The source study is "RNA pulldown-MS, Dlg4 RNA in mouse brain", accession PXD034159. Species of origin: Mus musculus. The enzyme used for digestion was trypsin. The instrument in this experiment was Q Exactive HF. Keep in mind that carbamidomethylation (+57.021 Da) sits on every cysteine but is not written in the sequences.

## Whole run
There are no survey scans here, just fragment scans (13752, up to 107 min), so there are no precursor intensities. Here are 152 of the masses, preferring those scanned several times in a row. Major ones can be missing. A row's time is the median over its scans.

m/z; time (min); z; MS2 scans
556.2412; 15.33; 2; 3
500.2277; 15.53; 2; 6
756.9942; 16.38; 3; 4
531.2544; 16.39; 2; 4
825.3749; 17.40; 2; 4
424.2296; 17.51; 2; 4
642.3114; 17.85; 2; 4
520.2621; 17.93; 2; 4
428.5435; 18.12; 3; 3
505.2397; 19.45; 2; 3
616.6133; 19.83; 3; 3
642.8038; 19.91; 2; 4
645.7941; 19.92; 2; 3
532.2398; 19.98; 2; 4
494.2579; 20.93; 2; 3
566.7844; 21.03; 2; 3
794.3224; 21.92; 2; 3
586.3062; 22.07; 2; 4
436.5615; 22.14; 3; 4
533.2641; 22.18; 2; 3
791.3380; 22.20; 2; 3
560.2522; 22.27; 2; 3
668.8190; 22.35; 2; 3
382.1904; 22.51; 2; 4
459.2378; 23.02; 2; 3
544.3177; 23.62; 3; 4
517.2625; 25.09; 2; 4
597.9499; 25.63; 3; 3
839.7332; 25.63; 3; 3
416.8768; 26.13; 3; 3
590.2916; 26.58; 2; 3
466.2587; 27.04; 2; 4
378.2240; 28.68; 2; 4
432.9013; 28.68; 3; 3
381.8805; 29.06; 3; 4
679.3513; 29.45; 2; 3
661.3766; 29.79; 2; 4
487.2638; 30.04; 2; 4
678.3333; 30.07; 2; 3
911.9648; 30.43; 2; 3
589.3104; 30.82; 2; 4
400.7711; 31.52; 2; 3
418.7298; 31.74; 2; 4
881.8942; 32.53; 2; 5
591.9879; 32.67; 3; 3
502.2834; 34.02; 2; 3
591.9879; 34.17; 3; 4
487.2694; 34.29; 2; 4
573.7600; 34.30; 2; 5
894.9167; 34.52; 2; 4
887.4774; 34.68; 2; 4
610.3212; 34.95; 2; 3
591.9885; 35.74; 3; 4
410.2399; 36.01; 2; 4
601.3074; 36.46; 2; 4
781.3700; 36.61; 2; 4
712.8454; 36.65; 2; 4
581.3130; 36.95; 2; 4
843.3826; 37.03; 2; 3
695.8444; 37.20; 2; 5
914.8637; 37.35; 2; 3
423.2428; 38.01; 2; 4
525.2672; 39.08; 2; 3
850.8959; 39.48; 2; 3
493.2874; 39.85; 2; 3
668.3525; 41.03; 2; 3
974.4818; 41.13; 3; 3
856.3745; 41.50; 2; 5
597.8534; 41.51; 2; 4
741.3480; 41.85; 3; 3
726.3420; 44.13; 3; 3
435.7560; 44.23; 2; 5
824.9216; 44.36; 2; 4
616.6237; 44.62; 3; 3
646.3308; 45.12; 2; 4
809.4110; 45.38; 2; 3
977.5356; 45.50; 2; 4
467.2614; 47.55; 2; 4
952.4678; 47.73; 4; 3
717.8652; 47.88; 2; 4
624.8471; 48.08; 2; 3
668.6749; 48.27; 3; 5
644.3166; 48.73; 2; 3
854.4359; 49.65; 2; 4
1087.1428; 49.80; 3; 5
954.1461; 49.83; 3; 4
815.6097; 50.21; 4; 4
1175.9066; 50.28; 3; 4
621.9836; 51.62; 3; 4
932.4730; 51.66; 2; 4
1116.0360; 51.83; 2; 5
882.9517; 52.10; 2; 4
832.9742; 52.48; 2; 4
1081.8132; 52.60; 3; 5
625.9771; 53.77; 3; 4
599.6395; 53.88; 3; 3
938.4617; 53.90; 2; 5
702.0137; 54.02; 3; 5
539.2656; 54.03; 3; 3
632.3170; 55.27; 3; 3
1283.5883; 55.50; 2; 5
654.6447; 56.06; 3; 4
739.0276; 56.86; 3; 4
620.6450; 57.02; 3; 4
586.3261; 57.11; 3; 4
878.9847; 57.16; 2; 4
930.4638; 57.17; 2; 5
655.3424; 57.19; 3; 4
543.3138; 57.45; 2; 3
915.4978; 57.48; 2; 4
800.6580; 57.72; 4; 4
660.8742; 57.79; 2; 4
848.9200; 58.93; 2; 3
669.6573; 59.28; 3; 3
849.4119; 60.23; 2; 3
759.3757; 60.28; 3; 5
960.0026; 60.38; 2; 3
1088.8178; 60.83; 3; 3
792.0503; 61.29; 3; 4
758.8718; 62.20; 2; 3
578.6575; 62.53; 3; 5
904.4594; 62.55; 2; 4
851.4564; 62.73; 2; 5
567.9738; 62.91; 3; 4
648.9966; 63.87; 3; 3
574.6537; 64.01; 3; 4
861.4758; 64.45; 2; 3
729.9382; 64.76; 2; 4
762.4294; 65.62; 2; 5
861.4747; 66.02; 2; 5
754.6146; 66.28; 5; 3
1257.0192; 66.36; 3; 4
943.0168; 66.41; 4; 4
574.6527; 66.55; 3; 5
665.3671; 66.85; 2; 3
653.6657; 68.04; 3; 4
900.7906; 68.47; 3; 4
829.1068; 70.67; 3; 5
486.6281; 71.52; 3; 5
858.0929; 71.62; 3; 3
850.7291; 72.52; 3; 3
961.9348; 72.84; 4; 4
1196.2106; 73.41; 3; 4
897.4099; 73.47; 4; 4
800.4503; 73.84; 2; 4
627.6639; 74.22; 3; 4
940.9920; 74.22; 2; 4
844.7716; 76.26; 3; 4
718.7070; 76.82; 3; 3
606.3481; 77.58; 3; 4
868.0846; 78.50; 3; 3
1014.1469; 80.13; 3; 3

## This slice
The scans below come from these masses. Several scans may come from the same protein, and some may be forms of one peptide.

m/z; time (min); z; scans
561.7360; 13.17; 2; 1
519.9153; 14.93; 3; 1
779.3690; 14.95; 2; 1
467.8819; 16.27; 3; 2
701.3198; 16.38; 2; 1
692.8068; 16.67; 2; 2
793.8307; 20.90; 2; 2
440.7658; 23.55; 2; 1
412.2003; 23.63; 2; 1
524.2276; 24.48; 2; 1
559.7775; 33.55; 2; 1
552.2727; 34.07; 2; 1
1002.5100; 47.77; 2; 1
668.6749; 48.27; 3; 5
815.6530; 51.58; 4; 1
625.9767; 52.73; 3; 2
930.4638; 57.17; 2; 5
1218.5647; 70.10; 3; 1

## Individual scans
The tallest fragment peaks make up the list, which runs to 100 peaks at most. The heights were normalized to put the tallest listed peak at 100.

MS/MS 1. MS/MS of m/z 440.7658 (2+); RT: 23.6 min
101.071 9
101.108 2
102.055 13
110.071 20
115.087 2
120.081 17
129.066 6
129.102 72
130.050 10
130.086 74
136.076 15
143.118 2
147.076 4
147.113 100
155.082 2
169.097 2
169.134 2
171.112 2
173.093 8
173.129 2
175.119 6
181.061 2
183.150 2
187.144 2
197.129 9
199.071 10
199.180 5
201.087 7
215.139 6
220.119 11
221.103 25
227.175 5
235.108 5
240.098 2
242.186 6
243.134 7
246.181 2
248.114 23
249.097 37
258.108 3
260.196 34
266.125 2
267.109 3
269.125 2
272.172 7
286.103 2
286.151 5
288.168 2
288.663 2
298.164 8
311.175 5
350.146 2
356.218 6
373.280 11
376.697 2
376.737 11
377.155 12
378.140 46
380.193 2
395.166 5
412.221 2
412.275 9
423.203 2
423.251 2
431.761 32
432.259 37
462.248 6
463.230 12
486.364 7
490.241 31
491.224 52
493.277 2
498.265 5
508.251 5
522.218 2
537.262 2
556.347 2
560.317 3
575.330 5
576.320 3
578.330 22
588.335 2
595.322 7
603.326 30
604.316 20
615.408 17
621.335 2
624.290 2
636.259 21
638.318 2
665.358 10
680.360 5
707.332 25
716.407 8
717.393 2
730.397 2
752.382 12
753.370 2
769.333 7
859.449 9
Putative IDs: {"QHEIILK": "99%"}
Source protein: YLP motif-containing protein 1 (Ylpm1, D3YWX2)
Marked peaks: {"a1": 101.071, "imm. K": 101.108, "imm. E": 102.055, "imm. H": 110.071, "y1-H2O": 129.102, "y1-NH3": 130.086, "y1": 147.113, "int II-CO": 199.180, "int EI-CO": 215.139, "int II": 227.175, "y2-H2O": 242.186, "int EI": 243.134, "b2-H2O": 248.114, "b2-NH3": 249.097, "y2": 260.196, "b2": 266.125, "int HE": 267.109, "b5^2": 311.175, "int EII": 356.218, "y3": 373.280, "y6^2": 376.737, "b3-H2O": 377.155, "b3-NH3": 378.140, "int HEI": 380.193, "b3": 395.166, "p-H2O^2": 431.761, "y4": 486.364, "b4-H2O": 490.241, "b4-NH3": 491.224, "int HEII": 493.277, "b4": 508.251, "b5-H2O": 603.326, "y5": 615.408, "b5": 621.335, "b6-H2O": 716.407, "b6-NH3": 717.393}

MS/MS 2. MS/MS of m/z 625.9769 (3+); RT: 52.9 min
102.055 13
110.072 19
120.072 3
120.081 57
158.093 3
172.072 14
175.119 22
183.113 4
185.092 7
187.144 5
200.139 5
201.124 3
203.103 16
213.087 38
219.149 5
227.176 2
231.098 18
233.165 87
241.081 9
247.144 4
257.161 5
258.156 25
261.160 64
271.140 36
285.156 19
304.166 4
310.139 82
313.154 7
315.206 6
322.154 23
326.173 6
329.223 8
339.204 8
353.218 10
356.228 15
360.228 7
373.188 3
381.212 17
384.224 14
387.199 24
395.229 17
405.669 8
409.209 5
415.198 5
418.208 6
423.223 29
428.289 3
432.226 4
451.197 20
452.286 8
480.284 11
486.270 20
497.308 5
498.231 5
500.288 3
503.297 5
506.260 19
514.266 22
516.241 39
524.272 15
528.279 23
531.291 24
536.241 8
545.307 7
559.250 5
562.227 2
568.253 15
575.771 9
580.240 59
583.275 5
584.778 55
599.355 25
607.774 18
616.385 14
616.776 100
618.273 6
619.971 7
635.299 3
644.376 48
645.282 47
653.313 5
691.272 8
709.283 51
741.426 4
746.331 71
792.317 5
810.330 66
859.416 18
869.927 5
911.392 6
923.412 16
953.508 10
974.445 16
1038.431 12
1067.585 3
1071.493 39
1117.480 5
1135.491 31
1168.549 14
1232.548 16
Putative IDs: {"LFVGNLPPDITEEEM[Oxidation]R": "99%"}
Source protein: Non-POU domain-containing octamer-binding protein (Nono, Q99K48)
Marked peaks: {"imm. E": 102.055, "imm. F": 120.081, "y1-NH3": 158.093, "int GN": 172.072, "y1": 175.119, "int PD-CO": 185.092, "int TE-CO": 203.103, "int PD": 213.087, "int FV-CO": 219.149, "int TE": 231.098, "a2": 233.165, "int FV": 247.144, "y2-CH4SO": 258.156, "b2": 261.160, "int VGN": 271.140, "int GNL": 285.156, "int FVG": 304.166, "int PPD": 310.139, "y2": 322.154, "int PDI": 326.173, "b3": 360.228, "int VGNL": 384.224, "y3-CH4SO": 387.199, "y6^2": 405.669, "int FVGN": 418.208, "int LPPD": 423.223, "y3": 451.197, "a5": 503.297, "b5-NH3": 514.266, "y4-CH4SO": 516.241, "int PPDIT": 524.272, "b5": 531.291, "y9-H2O^2": 559.250, "y4-H2O": 562.227, "y9^2": 568.253, "y4": 580.240, "y10-CH4SO^2": 584.778, "y10-H2O^2": 607.774, "a6": 616.385, "y10^2": 616.776, "p-H2O^3": 619.971, "b6": 644.376, "y5-CH4SO": 645.282, "int PPDITE": 653.313, "y5-H2O": 691.272, "y5": 709.283, "b7": 741.426, "y6-CH4SO": 746.331, "y6-H2O": 792.317, "y6": 810.330, "y7-CH4SO": 859.416, "y7": 923.412, "b9": 953.508, "y8-CH4SO": 974.445, "y8": 1038.431, "y9-CH4SO": 1071.493, "y9-H2O": 1117.480, "y9": 1135.491, "y10-CH4SO": 1168.549, "y10": 1232.548}

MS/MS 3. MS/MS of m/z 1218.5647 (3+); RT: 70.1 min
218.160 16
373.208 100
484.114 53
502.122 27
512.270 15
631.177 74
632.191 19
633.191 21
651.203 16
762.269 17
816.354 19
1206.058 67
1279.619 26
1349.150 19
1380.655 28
Putative IDs: {"CSEGSFLLTTFPRPVTVEPM[Oxidation]DQ[Deamidated]LDDEEGLPEK": "35%"}
Source protein: Non-POU domain-containing octamer-binding protein (Nono, Q99K48), if the peptide is right
Marked peaks: {"y3": 373.208, "y21^2": 1206.058, "y22^2": 1279.619, "y24^2": 1380.655}

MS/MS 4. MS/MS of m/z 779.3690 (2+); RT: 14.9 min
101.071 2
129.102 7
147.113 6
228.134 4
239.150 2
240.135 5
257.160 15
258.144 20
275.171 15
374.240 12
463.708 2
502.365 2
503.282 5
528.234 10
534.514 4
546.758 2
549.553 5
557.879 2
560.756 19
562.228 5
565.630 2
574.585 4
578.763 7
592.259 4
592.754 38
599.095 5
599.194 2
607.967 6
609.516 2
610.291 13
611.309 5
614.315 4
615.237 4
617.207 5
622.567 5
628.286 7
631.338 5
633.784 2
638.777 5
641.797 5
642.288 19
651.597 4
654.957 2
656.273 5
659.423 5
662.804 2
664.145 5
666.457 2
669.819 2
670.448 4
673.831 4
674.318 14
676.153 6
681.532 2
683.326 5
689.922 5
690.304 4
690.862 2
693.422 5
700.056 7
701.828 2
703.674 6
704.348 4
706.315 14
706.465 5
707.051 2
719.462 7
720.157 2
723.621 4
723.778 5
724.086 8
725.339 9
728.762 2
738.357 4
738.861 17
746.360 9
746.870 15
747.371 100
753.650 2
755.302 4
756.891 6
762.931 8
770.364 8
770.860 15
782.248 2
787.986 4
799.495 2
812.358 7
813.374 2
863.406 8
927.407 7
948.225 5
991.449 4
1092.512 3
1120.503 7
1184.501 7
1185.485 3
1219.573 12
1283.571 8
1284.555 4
Putative IDs: {"RM[Oxidation]EELHN[Deamidated]QEVQK": "99%"}
Source protein: Non-POU domain-containing octamer-binding protein (Nono, Q99K48)
Marked peaks: {"imm. Q": 101.071, "y1-H2O": 129.102, "y1": 147.113, "y2-H2O": 257.160, "y2-NH3": 258.144, "y2": 275.171, "y3": 374.240, "y4": 503.282, "b8^2": 528.234, "b4": 562.228, "b9^2": 592.754, "y5-NH3": 614.315, "y5": 631.338, "b10-NH3^2": 633.784, "b10^2": 642.288, "b11^2": 706.315, "y6": 746.360, "p-CH4SO^2": 747.371, "p-H2O^2": 770.364, "p-NH3^2": 770.860, "b7-CH4SO": 863.406, "b7": 927.407, "b9-CH4SO": 1120.503, "b9": 1184.501, "b10-CH4SO": 1219.573, "b10": 1283.571}

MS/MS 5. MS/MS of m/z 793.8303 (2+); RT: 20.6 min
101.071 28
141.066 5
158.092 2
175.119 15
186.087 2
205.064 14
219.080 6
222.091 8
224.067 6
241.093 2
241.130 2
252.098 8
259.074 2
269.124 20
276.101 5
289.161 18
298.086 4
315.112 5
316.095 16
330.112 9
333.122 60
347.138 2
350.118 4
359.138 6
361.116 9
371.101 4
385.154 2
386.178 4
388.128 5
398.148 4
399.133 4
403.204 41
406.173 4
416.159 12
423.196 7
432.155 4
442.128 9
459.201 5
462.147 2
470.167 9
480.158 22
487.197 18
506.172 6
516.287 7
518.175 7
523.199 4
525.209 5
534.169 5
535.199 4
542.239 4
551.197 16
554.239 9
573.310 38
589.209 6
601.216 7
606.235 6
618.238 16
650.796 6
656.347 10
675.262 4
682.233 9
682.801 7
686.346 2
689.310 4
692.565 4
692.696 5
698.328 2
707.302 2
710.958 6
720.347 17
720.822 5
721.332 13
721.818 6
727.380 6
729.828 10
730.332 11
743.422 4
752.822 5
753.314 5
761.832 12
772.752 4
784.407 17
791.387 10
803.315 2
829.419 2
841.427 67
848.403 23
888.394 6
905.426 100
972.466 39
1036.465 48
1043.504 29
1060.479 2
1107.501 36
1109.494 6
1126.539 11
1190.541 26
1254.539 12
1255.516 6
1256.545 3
Putative IDs: {"MGQM[Dioxidation]AMGGAM[Oxidation]GINNR": "85%", "M[Dioxidation]GQMAMGGAM[Oxidation]GINNR": "5%"}
Source protein: Non-POU domain-containing octamer-binding protein (Nono, Q99K48)
Marked peaks (best match): {"imm. Q": 101.071, "y1-NH3": 158.092, "y1": 175.119, "int GGA": 186.087, "int GAM[Oxidation]": 276.101, "y2": 289.161, "int GGAM[Oxidation]": 333.122, "y3-NH3": 386.178, "y3": 403.204, "b4-H2O": 462.147, "b4": 480.158, "y4": 516.287, "a5": 523.199, "b5-NH3": 534.169, "b5": 551.197, "y5": 573.310, "y6-CH4SO": 656.347, "b6": 682.233, "y6": 720.347, "y7-CH4SO": 727.380, "p-CH4SO^2": 761.832, "y8-CH4SO": 784.407, "y7": 791.387, "y9-CH4SO": 841.427, "y8": 848.403, "y9-NH3": 888.394, "y9": 905.426, "y10-CH4SO": 972.466, "y10": 1036.465, "y11-CH4SO": 1043.504, "y11": 1107.501}

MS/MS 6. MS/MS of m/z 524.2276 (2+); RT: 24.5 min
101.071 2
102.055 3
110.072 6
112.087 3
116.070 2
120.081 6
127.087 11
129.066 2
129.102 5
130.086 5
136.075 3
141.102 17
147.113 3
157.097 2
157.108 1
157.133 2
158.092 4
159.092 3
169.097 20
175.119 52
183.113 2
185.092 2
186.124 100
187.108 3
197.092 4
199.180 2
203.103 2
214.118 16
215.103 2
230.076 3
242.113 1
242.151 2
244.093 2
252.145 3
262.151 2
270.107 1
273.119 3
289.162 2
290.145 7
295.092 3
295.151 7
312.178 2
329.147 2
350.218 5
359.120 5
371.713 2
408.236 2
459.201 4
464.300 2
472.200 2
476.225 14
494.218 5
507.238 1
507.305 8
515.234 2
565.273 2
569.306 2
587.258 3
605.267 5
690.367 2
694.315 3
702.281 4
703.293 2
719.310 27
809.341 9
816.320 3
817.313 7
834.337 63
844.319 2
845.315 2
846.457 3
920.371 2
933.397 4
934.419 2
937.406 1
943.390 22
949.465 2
Putative IDs: {"NVDNEWDR": "99%"}
Source protein: YLP motif-containing protein 1 (Ylpm1, D3YWX2)
Marked peaks: {"imm. E": 102.055, "imm. R-NH3": 112.087, "y1-H2O": 157.108, "y1-NH3": 158.092, "imm. W": 159.092, "y1": 175.119, "a2": 186.124, "int VD-CO": 187.108, "b2-NH3": 197.092, "b2": 214.118, "int VD": 215.103, "int DN": 230.076, "int NE": 244.093, "y2-NH3": 273.119, "y2": 290.145, "b3": 329.147, "int DNE": 359.120, "y3-NH3": 459.201, "y3": 476.225, "y4-H2O": 587.258, "y4": 605.267, "y5-NH3": 702.281, "y5": 719.310, "y6-H2O": 816.320, "y6-NH3": 817.313, "y6": 834.337, "y7": 933.397}

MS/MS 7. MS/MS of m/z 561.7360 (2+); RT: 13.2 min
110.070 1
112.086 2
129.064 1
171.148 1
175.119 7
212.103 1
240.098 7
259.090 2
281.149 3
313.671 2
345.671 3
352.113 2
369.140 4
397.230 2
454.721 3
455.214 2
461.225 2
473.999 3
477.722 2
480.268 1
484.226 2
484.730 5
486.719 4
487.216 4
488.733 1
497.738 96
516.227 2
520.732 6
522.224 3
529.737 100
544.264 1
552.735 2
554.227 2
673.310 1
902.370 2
Putative IDs: {"[Gln->pyro-Glu]-QQEEM[Oxidation]M[Oxidation]RR": "90%"}
Source protein: Non-POU domain-containing octamer-binding protein (Nono, Q99K48)
Marked peaks: {"imm. R-NH3": 112.086, "y1": 175.119, "a2": 212.103, "b2": 240.098, "b3-NH3": 352.113, "b3": 369.140, "y3-NH3": 461.225, "p-CH4SO^2": 529.737, "p-H2O^2": 552.735}

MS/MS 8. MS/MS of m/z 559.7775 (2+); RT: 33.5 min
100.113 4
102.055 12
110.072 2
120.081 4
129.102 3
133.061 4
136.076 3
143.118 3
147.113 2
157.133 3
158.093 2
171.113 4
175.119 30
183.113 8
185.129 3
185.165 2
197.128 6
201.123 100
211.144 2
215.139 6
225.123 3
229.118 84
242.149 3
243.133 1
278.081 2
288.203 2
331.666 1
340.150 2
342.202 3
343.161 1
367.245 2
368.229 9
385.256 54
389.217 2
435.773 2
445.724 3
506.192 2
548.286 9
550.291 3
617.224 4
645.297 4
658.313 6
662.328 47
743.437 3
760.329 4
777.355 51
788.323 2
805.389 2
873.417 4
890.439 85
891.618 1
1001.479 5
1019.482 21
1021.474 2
Putative IDs: {"VELDNM[Dioxidation]PLR": "90%"}
Source protein: Non-POU domain-containing octamer-binding protein (Nono, Q99K48)
Marked peaks: {"imm. E": 102.055, "y1-NH3": 158.093, "y1": 175.119, "a2": 201.123, "int PL": 211.144, "int EL-CO": 215.139, "int EL-H2O": 225.123, "b2": 229.118, "int EL": 243.133, "int NM[Dioxidation]": 278.081, "y2": 288.203, "y5^2": 331.666, "b3": 342.202, "int LDN": 343.161, "y3-H2O": 367.245, "y3-NH3": 368.229, "y3": 385.256, "y7^2": 445.724, "int LDNM[Dioxidation]": 506.192, "y4": 548.286, "y5-NH3": 645.297, "y5": 662.328, "y6-NH3": 760.329, "y6": 777.355, "y7-NH3": 873.417, "y7": 890.439, "y8-H2O": 1001.479, "y8": 1019.482}

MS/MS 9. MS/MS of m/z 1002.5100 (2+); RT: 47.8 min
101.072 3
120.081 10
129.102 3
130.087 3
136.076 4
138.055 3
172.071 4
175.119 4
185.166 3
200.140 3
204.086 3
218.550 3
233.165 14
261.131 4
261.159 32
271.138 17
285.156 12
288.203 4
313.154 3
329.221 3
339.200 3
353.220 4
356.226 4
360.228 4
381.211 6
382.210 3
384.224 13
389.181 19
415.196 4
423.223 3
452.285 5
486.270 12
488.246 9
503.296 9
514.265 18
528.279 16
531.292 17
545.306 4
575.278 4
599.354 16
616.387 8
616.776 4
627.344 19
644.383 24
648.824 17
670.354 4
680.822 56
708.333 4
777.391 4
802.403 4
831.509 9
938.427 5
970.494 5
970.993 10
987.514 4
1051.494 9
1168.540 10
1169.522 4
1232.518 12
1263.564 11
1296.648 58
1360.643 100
Against scan 2, this peptide measures about 128.10 Da heavier. Shared peaks include scan 2's b2, b3, b5 and b6. Shifted by that mass, divided by the ion's charge: that scan's y4 to 708.333 (y5 here), y6 to 938.427 (y7 here), y7 to 1051.494 (y8 here), y10 to 1360.643 (y11 here), y10^2 to 680.822 (y11^2 here).
Putative IDs: {"LFVGNLPPDITEEEM[Oxidation]RK": "99%"}
Source protein: Non-POU domain-containing octamer-binding protein (Nono, Q99K48)
Marked peaks: {"imm. F": 120.081, "y1-H2O": 129.102, "y1-NH3": 130.087, "int GN": 172.071, "a2": 233.165, "b2": 261.159, "int VGN": 271.138, "int GNL": 285.156, "b3": 360.228, "int GNLP": 382.210, "int VGNL": 384.224, "int LPPD": 423.223, "a5": 503.296, "b5-NH3": 514.265, "b5": 531.292, "b6-NH3": 627.344, "b6": 644.383, "y11-CH4SO^2": 648.824, "y11^2": 680.822, "y5": 708.333, "y7": 938.427, "y8-CH4SO": 987.514, "y8": 1051.494, "y11-CH4SO": 1296.648, "y11": 1360.643}

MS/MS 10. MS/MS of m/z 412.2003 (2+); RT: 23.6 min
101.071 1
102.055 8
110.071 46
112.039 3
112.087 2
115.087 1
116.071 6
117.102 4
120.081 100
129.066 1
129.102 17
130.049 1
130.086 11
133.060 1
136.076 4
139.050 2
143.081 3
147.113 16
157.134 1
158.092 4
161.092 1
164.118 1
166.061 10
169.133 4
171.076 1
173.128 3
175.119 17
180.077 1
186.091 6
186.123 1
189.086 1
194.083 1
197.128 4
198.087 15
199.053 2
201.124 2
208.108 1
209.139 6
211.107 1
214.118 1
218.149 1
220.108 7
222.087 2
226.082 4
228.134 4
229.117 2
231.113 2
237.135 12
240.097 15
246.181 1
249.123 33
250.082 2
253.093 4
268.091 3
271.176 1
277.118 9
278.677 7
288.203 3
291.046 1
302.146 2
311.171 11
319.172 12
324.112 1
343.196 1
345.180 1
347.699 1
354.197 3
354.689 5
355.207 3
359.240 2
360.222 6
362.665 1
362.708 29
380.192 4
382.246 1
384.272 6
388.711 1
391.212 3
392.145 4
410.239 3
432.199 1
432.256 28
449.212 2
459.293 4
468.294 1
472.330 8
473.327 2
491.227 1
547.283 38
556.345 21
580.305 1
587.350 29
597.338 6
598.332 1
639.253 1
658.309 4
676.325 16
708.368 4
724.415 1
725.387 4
Putative IDs: {"FEDLGSR": "99%"}
Source protein: YLP motif-containing protein 1 (Ylpm1, D3YWX2)
Marked peaks: {"imm. E": 102.055, "imm. R-NH3": 112.087, "imm. F": 120.081, "y1-NH3": 158.092, "y1": 175.119, "a2": 249.123, "b2": 277.118, "y3-NH3": 302.146, "y3": 319.172, "b3": 392.145, "y4": 432.256, "y5": 547.283, "y6-H2O": 658.309, "y6": 676.325}

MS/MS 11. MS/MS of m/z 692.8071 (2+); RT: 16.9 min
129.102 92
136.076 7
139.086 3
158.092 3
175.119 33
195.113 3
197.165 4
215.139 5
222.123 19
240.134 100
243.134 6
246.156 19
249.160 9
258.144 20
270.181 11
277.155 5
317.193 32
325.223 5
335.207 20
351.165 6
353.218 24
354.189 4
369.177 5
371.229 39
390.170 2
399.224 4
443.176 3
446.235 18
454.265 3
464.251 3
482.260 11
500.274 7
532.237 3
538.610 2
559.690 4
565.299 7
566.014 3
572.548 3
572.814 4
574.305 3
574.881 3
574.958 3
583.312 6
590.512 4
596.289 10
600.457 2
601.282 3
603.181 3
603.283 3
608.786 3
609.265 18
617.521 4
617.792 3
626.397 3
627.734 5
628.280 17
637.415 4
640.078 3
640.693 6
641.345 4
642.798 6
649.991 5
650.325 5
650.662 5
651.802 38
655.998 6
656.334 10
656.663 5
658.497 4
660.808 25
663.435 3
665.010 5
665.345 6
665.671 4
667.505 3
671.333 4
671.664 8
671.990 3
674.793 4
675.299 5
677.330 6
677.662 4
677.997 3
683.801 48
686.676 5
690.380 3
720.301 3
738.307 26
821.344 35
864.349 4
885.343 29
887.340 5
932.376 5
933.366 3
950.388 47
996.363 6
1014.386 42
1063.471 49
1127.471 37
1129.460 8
Putative IDs: {"EKLEM[Oxidation]EM[Dioxidation]EAAR": "90%"}
Source protein: Non-POU domain-containing octamer-binding protein (Nono, Q99K48)
Marked peaks: {"y1-NH3": 158.092, "y1": 175.119, "int LE-CO": 215.139, "b2-H2O": 240.134, "int LE": 243.134, "y2": 246.156, "b2": 258.144, "y3": 317.193, "b3-H2O": 353.218, "b3": 371.229, "int LEM[Oxidation]": 390.170, "y7^2": 443.176, "y4": 446.235, "b4-H2O": 482.260, "b4": 500.274, "b5-CH4SO": 583.312, "y10-CH4SO^2": 596.289, "y5": 609.265, "y10^2": 628.280, "p-CH4SO^2": 660.808, "p-H2O^2": 683.801, "y6-H2O": 720.301, "y6": 738.307, "y7-CH4SO": 821.344, "y7": 885.343, "y8-CH4SO": 950.388, "y8": 1014.386, "y9-CH4SO": 1063.471, "y9": 1127.471}

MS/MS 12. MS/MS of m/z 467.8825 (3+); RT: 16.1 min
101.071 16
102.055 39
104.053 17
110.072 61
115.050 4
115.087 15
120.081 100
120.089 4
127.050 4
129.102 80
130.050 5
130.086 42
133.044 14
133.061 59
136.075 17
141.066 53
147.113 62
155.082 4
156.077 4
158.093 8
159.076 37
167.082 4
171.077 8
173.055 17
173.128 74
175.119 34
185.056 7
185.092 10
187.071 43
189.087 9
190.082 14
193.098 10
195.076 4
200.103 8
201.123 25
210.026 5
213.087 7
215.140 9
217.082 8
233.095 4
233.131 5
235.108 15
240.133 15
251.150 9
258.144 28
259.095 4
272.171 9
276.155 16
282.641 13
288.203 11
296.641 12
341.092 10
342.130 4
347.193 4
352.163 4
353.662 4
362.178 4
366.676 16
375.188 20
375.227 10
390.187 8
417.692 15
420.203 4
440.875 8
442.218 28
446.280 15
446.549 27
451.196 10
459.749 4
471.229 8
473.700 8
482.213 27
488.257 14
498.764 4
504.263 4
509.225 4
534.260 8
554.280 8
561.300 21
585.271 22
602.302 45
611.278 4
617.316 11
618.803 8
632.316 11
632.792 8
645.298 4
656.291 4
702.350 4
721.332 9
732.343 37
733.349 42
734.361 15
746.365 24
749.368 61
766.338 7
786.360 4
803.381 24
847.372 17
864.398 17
Putative IDs: {"M[Oxidation]EELHNQEVQ[Deamidated]K": "99%"}
Source protein: Non-POU domain-containing octamer-binding protein (Nono, Q99K48)
Marked peaks: {"imm. Q": 101.071, "imm. E": 102.055, "imm. M": 104.053, "imm. H": 110.072, "y1-H2O": 129.102, "y1-NH3": 130.086, "y1": 147.113, "b2-CH4SO": 213.087, "y2-H2O": 258.144, "y2": 276.155, "b3-CH4SO": 342.130, "y3": 375.227, "y7^2": 442.218, "p-CH4SO^3": 446.549, "y8^2": 498.764, "y4": 504.263, "y9-H2O^2": 554.280, "y10-H2O^2": 618.803, "y5": 632.316, "y6": 746.365}

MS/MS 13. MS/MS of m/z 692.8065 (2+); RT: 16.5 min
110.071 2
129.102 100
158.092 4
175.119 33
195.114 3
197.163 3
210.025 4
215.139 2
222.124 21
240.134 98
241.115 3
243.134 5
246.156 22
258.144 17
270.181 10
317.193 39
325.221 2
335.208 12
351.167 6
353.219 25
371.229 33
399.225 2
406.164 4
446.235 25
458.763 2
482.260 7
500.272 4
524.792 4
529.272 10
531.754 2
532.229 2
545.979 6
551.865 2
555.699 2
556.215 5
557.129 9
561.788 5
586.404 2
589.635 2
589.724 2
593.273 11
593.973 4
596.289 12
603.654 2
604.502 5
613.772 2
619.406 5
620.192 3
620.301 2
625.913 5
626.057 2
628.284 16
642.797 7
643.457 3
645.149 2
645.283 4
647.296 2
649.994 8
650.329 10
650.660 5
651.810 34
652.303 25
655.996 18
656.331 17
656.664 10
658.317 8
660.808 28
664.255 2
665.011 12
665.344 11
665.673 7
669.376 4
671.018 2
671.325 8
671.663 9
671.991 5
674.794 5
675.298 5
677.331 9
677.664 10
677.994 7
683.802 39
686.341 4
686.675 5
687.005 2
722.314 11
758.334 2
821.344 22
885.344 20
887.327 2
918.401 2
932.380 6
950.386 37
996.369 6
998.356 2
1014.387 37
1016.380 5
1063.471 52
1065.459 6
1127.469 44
Same precursor as scan 11 and at about the same time. A modification may sit on another residue here, which would move the fragments between the two sites. Shared peaks include scan 11's y1, y2, y3, y4, y7, y8, y9 and y10^2.
Putative IDs: {"EKLEM[Dioxidation]EM[Oxidation]EAAR": "90%"}
Source protein: Non-POU domain-containing octamer-binding protein (Nono, Q99K48)
Marked peaks: {"y1-NH3": 158.092, "y1": 175.119, "int LE-CO": 215.139, "b2-H2O": 240.134, "b2-NH3": 241.115, "int LE": 243.134, "y2": 246.156, "b2": 258.144, "y3": 317.193, "b3-H2O": 353.219, "b3": 371.229, "int LEM[Dioxidation]": 406.164, "y4": 446.235, "b4-H2O": 482.260, "b4": 500.272, "y5-CH4SO": 529.272, "y5": 593.273, "y10-CH4SO^2": 596.289, "y10^2": 628.284, "y6-CH4SO": 658.317, "p-CH4SO^2": 660.808, "p-H2O^2": 683.802, "y6": 722.314, "y7-CH4SO": 821.344, "y7": 885.344, "y8-CH4SO": 950.386, "y8-H2O": 996.369, "y8": 1014.387, "y9-CH4SO": 1063.471, "y9": 1127.469}

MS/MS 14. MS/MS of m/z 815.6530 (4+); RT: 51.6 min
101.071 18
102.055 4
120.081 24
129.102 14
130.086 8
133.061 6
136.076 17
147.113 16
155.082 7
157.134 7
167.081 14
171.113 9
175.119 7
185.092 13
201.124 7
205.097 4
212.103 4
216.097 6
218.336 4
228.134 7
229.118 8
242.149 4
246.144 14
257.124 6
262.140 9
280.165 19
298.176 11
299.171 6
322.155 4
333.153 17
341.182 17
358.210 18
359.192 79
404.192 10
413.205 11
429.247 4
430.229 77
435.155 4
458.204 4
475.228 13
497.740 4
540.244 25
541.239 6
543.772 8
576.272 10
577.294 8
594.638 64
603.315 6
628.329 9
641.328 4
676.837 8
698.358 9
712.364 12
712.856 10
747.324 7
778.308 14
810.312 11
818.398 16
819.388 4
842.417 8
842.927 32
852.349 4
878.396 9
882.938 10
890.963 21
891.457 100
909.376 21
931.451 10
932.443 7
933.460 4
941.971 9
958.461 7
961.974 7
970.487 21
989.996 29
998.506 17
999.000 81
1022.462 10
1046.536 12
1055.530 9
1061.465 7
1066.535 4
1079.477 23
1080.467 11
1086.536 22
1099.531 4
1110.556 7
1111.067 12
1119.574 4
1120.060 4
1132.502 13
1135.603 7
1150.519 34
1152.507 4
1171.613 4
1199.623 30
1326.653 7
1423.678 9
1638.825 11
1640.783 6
Putative IDs: {"FGQAATM[Oxidation]EGIGAIGGTPPAFNRPAPGAEFAPN[Deamidated]K": "99%"}
Source protein: Non-POU domain-containing octamer-binding protein (Nono, Q99K48)
Marked peaks: {"imm. Q": 101.071, "imm. E": 102.055, "imm. F": 120.081, "y1-H2O": 129.102, "y1-NH3": 130.086, "y1": 147.113, "int PG": 155.082, "int GI": 171.113, "b2": 205.097, "int GGT": 216.097, "int GIG": 228.134, "int IGA": 242.149, "int GQA": 257.124, "y2": 262.140, "int GIGA": 299.171, "b3": 333.153, "y3-H2O": 341.182, "y3": 359.192, "b4": 404.192, "y4-NH3": 413.205, "y4": 430.229, "int TM[Oxidation]EG": 435.155, "b5-NH3": 458.204, "b5": 475.228, "b6": 576.272, "y5": 577.294, "y17^3": 594.638, "y12^2": 628.329, "y13-NH3^2": 676.837, "y16^2": 842.927, "b8": 852.349, "y17-NH3^2": 882.938, "y17^2": 891.457, "b9": 909.376, "y9": 931.451, "y18-NH3^2": 933.460, "y18^2": 941.971, "b10-CH4SO": 958.461, "y19-NH3^2": 961.974, "y19^2": 970.487, "y20-H2O^2": 989.996, "y20^2": 999.000, "b10": 1022.462, "y21-H2O^2": 1046.536, "y21^2": 1055.530, "b11-H2O": 1061.465, "b11": 1079.477, "y11": 1099.531, "y23-H2O^2": 1110.556, "y23-NH3^2": 1111.067, "y23^2": 1119.574, "b12-H2O": 1132.502, "b12": 1150.519}

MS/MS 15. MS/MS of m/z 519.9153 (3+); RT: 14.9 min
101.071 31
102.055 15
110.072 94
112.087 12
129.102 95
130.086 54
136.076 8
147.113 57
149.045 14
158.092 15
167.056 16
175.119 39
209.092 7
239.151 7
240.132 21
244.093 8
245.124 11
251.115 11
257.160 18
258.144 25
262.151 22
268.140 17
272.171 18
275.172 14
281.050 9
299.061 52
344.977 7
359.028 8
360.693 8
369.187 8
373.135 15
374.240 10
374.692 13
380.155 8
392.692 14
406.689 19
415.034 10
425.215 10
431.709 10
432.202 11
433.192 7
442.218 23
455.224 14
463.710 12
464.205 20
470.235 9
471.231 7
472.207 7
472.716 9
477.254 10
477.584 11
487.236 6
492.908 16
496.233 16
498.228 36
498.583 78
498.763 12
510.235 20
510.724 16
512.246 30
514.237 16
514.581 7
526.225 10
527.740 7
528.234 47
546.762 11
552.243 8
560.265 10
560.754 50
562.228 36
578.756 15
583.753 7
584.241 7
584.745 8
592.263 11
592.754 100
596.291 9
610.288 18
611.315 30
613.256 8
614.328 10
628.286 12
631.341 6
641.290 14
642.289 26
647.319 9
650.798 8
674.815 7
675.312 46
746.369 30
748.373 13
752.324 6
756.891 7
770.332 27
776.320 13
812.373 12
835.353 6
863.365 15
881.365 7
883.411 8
The same neutral mass as scan 4, at another charge and at about the same time. Recurring here: that scan's b8^2, b9^2, b10^2, y1, y2, y3, y5 and y6.
Putative IDs: {"RM[Oxidation]EELHN[Deamidated]QEVQK": "95%"}
Source protein: Non-POU domain-containing octamer-binding protein (Nono, Q99K48)
Marked peaks: {"imm. Q": 101.071, "imm. E": 102.055, "imm. H": 110.072, "imm. R-NH3": 112.087, "y1-H2O": 129.102, "y1-NH3": 130.086, "y1": 147.113, "y2-H2O": 257.160, "y2-NH3": 258.144, "y2": 275.172, "b3-CH4SO": 369.187, "int N[Deamidated]QE": 373.135, "y3": 374.240, "b6^2": 406.689, "b3": 433.192, "y7^2": 442.218, "b7^2": 464.205, "int N[Deamidated]QEV": 472.207, "b4-CH4SO": 498.228, "p-CH4SO^3": 498.583, "y8^2": 498.763, "p-NH3^3": 514.237, "b8^2": 528.234, "b4": 562.228, "b9-H2O^2": 583.753, "b9-NH3^2": 584.241, "b9-NH3^2 isotope": 584.745, "b9^2": 592.754, "b5-CH4SO": 611.315, "y5": 631.341, "b10^2": 642.289, "a5": 647.319, "b5": 675.312, "y6": 746.369, "b6-CH4SO": 748.373, "b6": 812.373}

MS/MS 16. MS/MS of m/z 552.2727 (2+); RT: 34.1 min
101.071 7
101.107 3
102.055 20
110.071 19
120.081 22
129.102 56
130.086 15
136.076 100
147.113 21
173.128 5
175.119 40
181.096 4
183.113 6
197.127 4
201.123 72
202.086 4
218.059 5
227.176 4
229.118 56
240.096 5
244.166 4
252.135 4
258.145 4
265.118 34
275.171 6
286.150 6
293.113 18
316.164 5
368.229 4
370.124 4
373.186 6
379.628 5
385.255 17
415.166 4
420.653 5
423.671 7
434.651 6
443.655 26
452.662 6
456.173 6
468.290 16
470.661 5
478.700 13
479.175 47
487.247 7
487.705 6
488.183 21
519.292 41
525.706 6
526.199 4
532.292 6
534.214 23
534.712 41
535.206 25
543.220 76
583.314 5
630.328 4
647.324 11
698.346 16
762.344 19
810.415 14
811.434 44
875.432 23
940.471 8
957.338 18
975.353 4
Against scan 8, the neutral mass is about 15.01 Da lighter. Recurring here: scan 8's b2, y1 and y3. Shifted by that mass: that scan's y5 to 647.324, y6 to 762.344, y7 to 875.432.
Putative IDs: {"VELDN[Deamidated]M[Oxidation]PLR": "99%"}
Source protein: Non-POU domain-containing octamer-binding protein (Nono, Q99K48)
Marked peaks: {"imm. E": 102.055, "y1": 175.119, "a2": 201.123, "b2": 229.118, "y3-NH3": 368.229, "y3": 385.255, "y4-CH4SO": 468.290, "y4": 532.292, "y5": 647.324, "y6-CH4SO": 698.346, "y6": 762.344, "y7-CH4SO": 811.434, "y7": 875.432, "y8-CH4SO": 940.471}

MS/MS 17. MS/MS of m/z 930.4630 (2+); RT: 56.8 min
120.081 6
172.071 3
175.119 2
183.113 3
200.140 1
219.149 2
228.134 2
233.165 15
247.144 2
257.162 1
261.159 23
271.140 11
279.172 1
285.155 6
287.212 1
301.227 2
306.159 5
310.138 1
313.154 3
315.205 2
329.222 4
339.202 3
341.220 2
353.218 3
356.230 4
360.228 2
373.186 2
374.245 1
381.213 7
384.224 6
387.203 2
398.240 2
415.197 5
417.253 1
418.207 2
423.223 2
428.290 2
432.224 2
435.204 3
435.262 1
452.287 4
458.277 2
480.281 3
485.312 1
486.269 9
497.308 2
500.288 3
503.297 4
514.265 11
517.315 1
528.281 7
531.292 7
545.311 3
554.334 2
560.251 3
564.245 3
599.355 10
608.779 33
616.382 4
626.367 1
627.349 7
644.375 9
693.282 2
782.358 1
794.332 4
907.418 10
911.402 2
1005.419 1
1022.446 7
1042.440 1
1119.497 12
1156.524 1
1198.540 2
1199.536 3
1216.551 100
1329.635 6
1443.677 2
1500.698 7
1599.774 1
Against scan 2, this peptide measures about 16.00 Da lighter. Shared peaks include that scan's b2, b3, b5, b6 and y1. Shifted by that mass: that scan's y2 to 306.159, y3 to 435.204, y4 to 564.245, y5 to 693.282, y6 to 794.332.
Putative IDs: {"LFVGNLPPDITEEEMR": "99%"}
Source protein: Non-POU domain-containing octamer-binding protein (Nono, Q99K48)
Marked peaks: {"imm. F": 120.081, "int GN": 172.071, "y1": 175.119, "int NL-CO": 200.140, "int FV-CO": 219.149, "int NL": 228.134, "a2": 233.165, "int FV": 247.144, "b2": 261.159, "int VGN": 271.140, "int GNL": 285.155, "y2": 306.159, "int PPD": 310.138, "b3": 360.228, "int VGNL": 384.224, "b4": 417.253, "int FVGN": 418.207, "int LPPD": 423.223, "y3": 435.204, "a5": 503.297, "b5-NH3": 514.265, "b5": 531.292, "y9^2": 560.251, "y4": 564.245, "y10^2": 608.779, "a6": 616.382, "b6-H2O": 626.367, "b6-NH3": 627.349, "b6": 644.375, "y5": 693.282, "y6": 794.332, "y7": 907.418, "y8-NH3": 1005.419, "y8": 1022.446, "y9": 1119.497, "y10-H2O": 1198.540, "y10-H2O isotope": 1199.536, "y10": 1216.551, "y11": 1329.635, "y12": 1443.677, "y13": 1500.698, "y14": 1599.774}

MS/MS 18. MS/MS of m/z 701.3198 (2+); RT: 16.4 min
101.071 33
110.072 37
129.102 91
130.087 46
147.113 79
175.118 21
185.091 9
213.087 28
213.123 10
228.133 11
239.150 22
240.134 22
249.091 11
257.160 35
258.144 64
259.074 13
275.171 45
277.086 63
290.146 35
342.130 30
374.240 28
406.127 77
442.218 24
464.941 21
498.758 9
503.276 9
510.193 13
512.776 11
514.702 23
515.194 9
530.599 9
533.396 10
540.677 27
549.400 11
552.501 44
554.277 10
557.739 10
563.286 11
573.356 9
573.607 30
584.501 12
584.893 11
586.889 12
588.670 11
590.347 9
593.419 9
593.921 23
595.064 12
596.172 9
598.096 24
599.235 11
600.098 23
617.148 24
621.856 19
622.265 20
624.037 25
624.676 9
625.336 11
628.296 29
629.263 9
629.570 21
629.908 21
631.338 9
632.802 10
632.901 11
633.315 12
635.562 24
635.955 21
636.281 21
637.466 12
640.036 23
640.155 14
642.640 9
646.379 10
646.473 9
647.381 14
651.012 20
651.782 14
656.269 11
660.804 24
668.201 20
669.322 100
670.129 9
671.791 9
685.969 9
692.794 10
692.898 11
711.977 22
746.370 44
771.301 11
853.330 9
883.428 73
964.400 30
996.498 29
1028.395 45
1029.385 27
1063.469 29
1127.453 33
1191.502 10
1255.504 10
The same neutral mass as scan 12, at another charge and at about the same time. A modification may sit on another residue here, which would move the fragments between the two sites. Shared peaks include scan 12's y1, y6, y7^2 and y8^2.
Putative IDs: {"M[Oxidation]EELHN[Deamidated]QEVQK": "99%"}
Source protein: Non-POU domain-containing octamer-binding protein (Nono, Q99K48)
Marked peaks: {"imm. Q": 101.071, "imm. H": 110.072, "y1-H2O": 129.102, "y1-NH3": 130.087, "y1": 147.113, "b2-CH4SO": 213.087, "a2": 249.091, "y2-H2O": 257.160, "y2-NH3": 258.144, "b2-H2O": 259.074, "y2": 275.171, "b2": 277.086, "b3-CH4SO": 342.130, "y3": 374.240, "b3": 406.127, "y7^2": 442.218, "y8^2": 498.758, "y4": 503.276, "int HN[Deamidated]QE": 510.193, "b8^2": 514.702, "y9-H2O^2": 554.277, "y9^2": 563.286, "y5": 631.338, "b5": 656.269, "p-CH4SO^2": 669.322, "p-NH3^2": 692.794, "y6": 746.370, "b6": 771.301, "y7": 883.428, "b8-CH4SO": 964.400, "y8": 996.498, "b8": 1028.395, "b9-CH4SO": 1063.469, "b9": 1127.453, "b10": 1255.504}

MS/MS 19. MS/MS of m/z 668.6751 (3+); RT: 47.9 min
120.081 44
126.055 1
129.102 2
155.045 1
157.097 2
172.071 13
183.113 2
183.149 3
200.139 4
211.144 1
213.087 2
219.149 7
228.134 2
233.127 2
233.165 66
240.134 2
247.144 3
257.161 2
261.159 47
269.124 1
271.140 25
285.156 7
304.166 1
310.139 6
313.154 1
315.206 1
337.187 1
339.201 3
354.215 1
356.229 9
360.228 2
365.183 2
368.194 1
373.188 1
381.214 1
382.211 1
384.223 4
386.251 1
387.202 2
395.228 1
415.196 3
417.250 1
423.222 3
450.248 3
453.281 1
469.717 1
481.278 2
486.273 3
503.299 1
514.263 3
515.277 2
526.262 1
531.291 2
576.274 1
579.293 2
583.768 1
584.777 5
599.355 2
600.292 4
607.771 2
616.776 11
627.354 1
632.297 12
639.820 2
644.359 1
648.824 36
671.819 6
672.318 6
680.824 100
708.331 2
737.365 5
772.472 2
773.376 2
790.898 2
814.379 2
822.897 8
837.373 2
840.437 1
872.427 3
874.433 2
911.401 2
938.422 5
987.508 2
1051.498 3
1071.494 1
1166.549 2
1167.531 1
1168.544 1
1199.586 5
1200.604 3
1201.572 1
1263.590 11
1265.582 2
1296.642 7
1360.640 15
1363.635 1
Same neutral mass as scan 9, in a different charge state and at about the same time. The peaks in common include scan 9's b2, b3, b5, y5, y7, y8, y11 and y11^2.
Putative IDs: {"LFVGNLPPDITEEEM[Oxidation]RK": "99%"}
Source protein: Non-POU domain-containing octamer-binding protein (Nono, Q99K48)
Marked peaks: {"imm. F": 120.081, "y1-H2O": 129.102, "int VG": 157.097, "int GN": 172.071, "int LP-CO": 183.149, "int NL-CO": 200.139, "int LP": 211.144, "int PD": 213.087, "int FV-CO": 219.149, "int NL": 228.134, "a2": 233.165, "int FV": 247.144, "b2": 261.159, "int VGN": 271.140, "int GNL": 285.156, "int FVG": 304.166, "int PPD": 310.139, "b3": 360.228, "int GNLP": 382.211, "int VGNL": 384.223, "y3-CH4SO": 386.251, "b4": 417.250, "int LPPD": 423.222, "y3": 450.248, "y7^2": 469.717, "a5": 503.299, "b5-NH3": 514.263, "y8^2": 526.262, "b5": 531.291, "y4": 579.293, "y9^2": 583.768, "b6-NH3": 627.354, "y10^2": 632.297, "y11-CH4SO^2": 648.824, "y11-H2O^2": 671.819, "y11-NH3^2": 672.318, "y11^2": 680.824, "y5": 708.331, "y12^2": 737.365, "y6-CH4SO": 773.376, "y14-CH4SO^2": 790.898, "y14-NH3^2": 814.379, "y14^2": 822.897, "y6": 837.373, "y15-CH4SO^2": 840.437, "y15^2": 872.427, "y7": 938.422, "y8-CH4SO": 987.508, "y8": 1051.498, "y9": 1166.549, "y10-CH4SO": 1199.586, "y10": 1263.590, "y11-CH4SO": 1296.642, "y11": 1360.640}

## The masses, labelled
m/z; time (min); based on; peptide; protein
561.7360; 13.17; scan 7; [Gln->pyro-Glu]-QQEEM[Oxidation]M[Oxidation]RR; Nono
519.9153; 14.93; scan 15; RM[Oxidation]EELHN[Deamidated]QEVQK; Nono
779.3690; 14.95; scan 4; RM[Oxidation]EELHN[Deamidated]QEVQK; Nono
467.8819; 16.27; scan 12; M[Oxidation]EELHNQEVQ[Deamidated]K; Nono
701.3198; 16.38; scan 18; M[Oxidation]EELHN[Deamidated]QEVQK; Nono
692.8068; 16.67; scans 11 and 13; EKLEM[Dioxidation]EM[Oxidation]EAAR; Nono
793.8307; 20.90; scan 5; MGQM[Dioxidation]AMGGAM[Oxidation]GINNR (site uncertain); Nono
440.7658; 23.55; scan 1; QHEIILK; Ylpm1
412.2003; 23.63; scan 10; FEDLGSR; Ylpm1
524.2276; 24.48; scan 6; NVDNEWDR; Ylpm1
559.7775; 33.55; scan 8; VELDNM[Dioxidation]PLR; Nono
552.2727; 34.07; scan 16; VELDN[Deamidated]M[Oxidation]PLR; Nono
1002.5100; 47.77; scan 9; LFVGNLPPDITEEEM[Oxidation]RK; Nono
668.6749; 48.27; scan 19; LFVGNLPPDITEEEM[Oxidation]RK; Nono
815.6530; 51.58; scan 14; FGQAATM[Oxidation]EGIGAIGGTPPAFNRPAPGAEFAPN[Deamidated]K; Nono
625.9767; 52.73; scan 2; LFVGNLPPDITEEEM[Oxidation]R; Nono
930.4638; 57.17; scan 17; LFVGNLPPDITEEEMR; Nono
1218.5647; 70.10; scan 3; CSEGSFLLTTFPRPVTVEPM[Oxidation]DQ[Deamidated]LDDEEGLPEK (only a guess); Nono, if the peptide is right

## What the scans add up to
- Scans 1, 6 and 10: 3 peptides of YLP motif-containing protein 1 (Ylpm1, D3YWX2). These scans cover residues 763-769, 1298-1305 and 1447-1453 of its 2139 residues.
- Scans 2, 4, 5, 7, 8, 9, 11, 12, 13, 14, 15, 16, 17, 18 and 19: 9 peptides of Non-POU domain-containing octamer-binding protein (Nono, Q99K48). These scans cover residues 78-94, 129-137, 296-306, 327-338, 360-367, 386-400 and 437-469 of its 473 residues. Scan 3 may belong here too.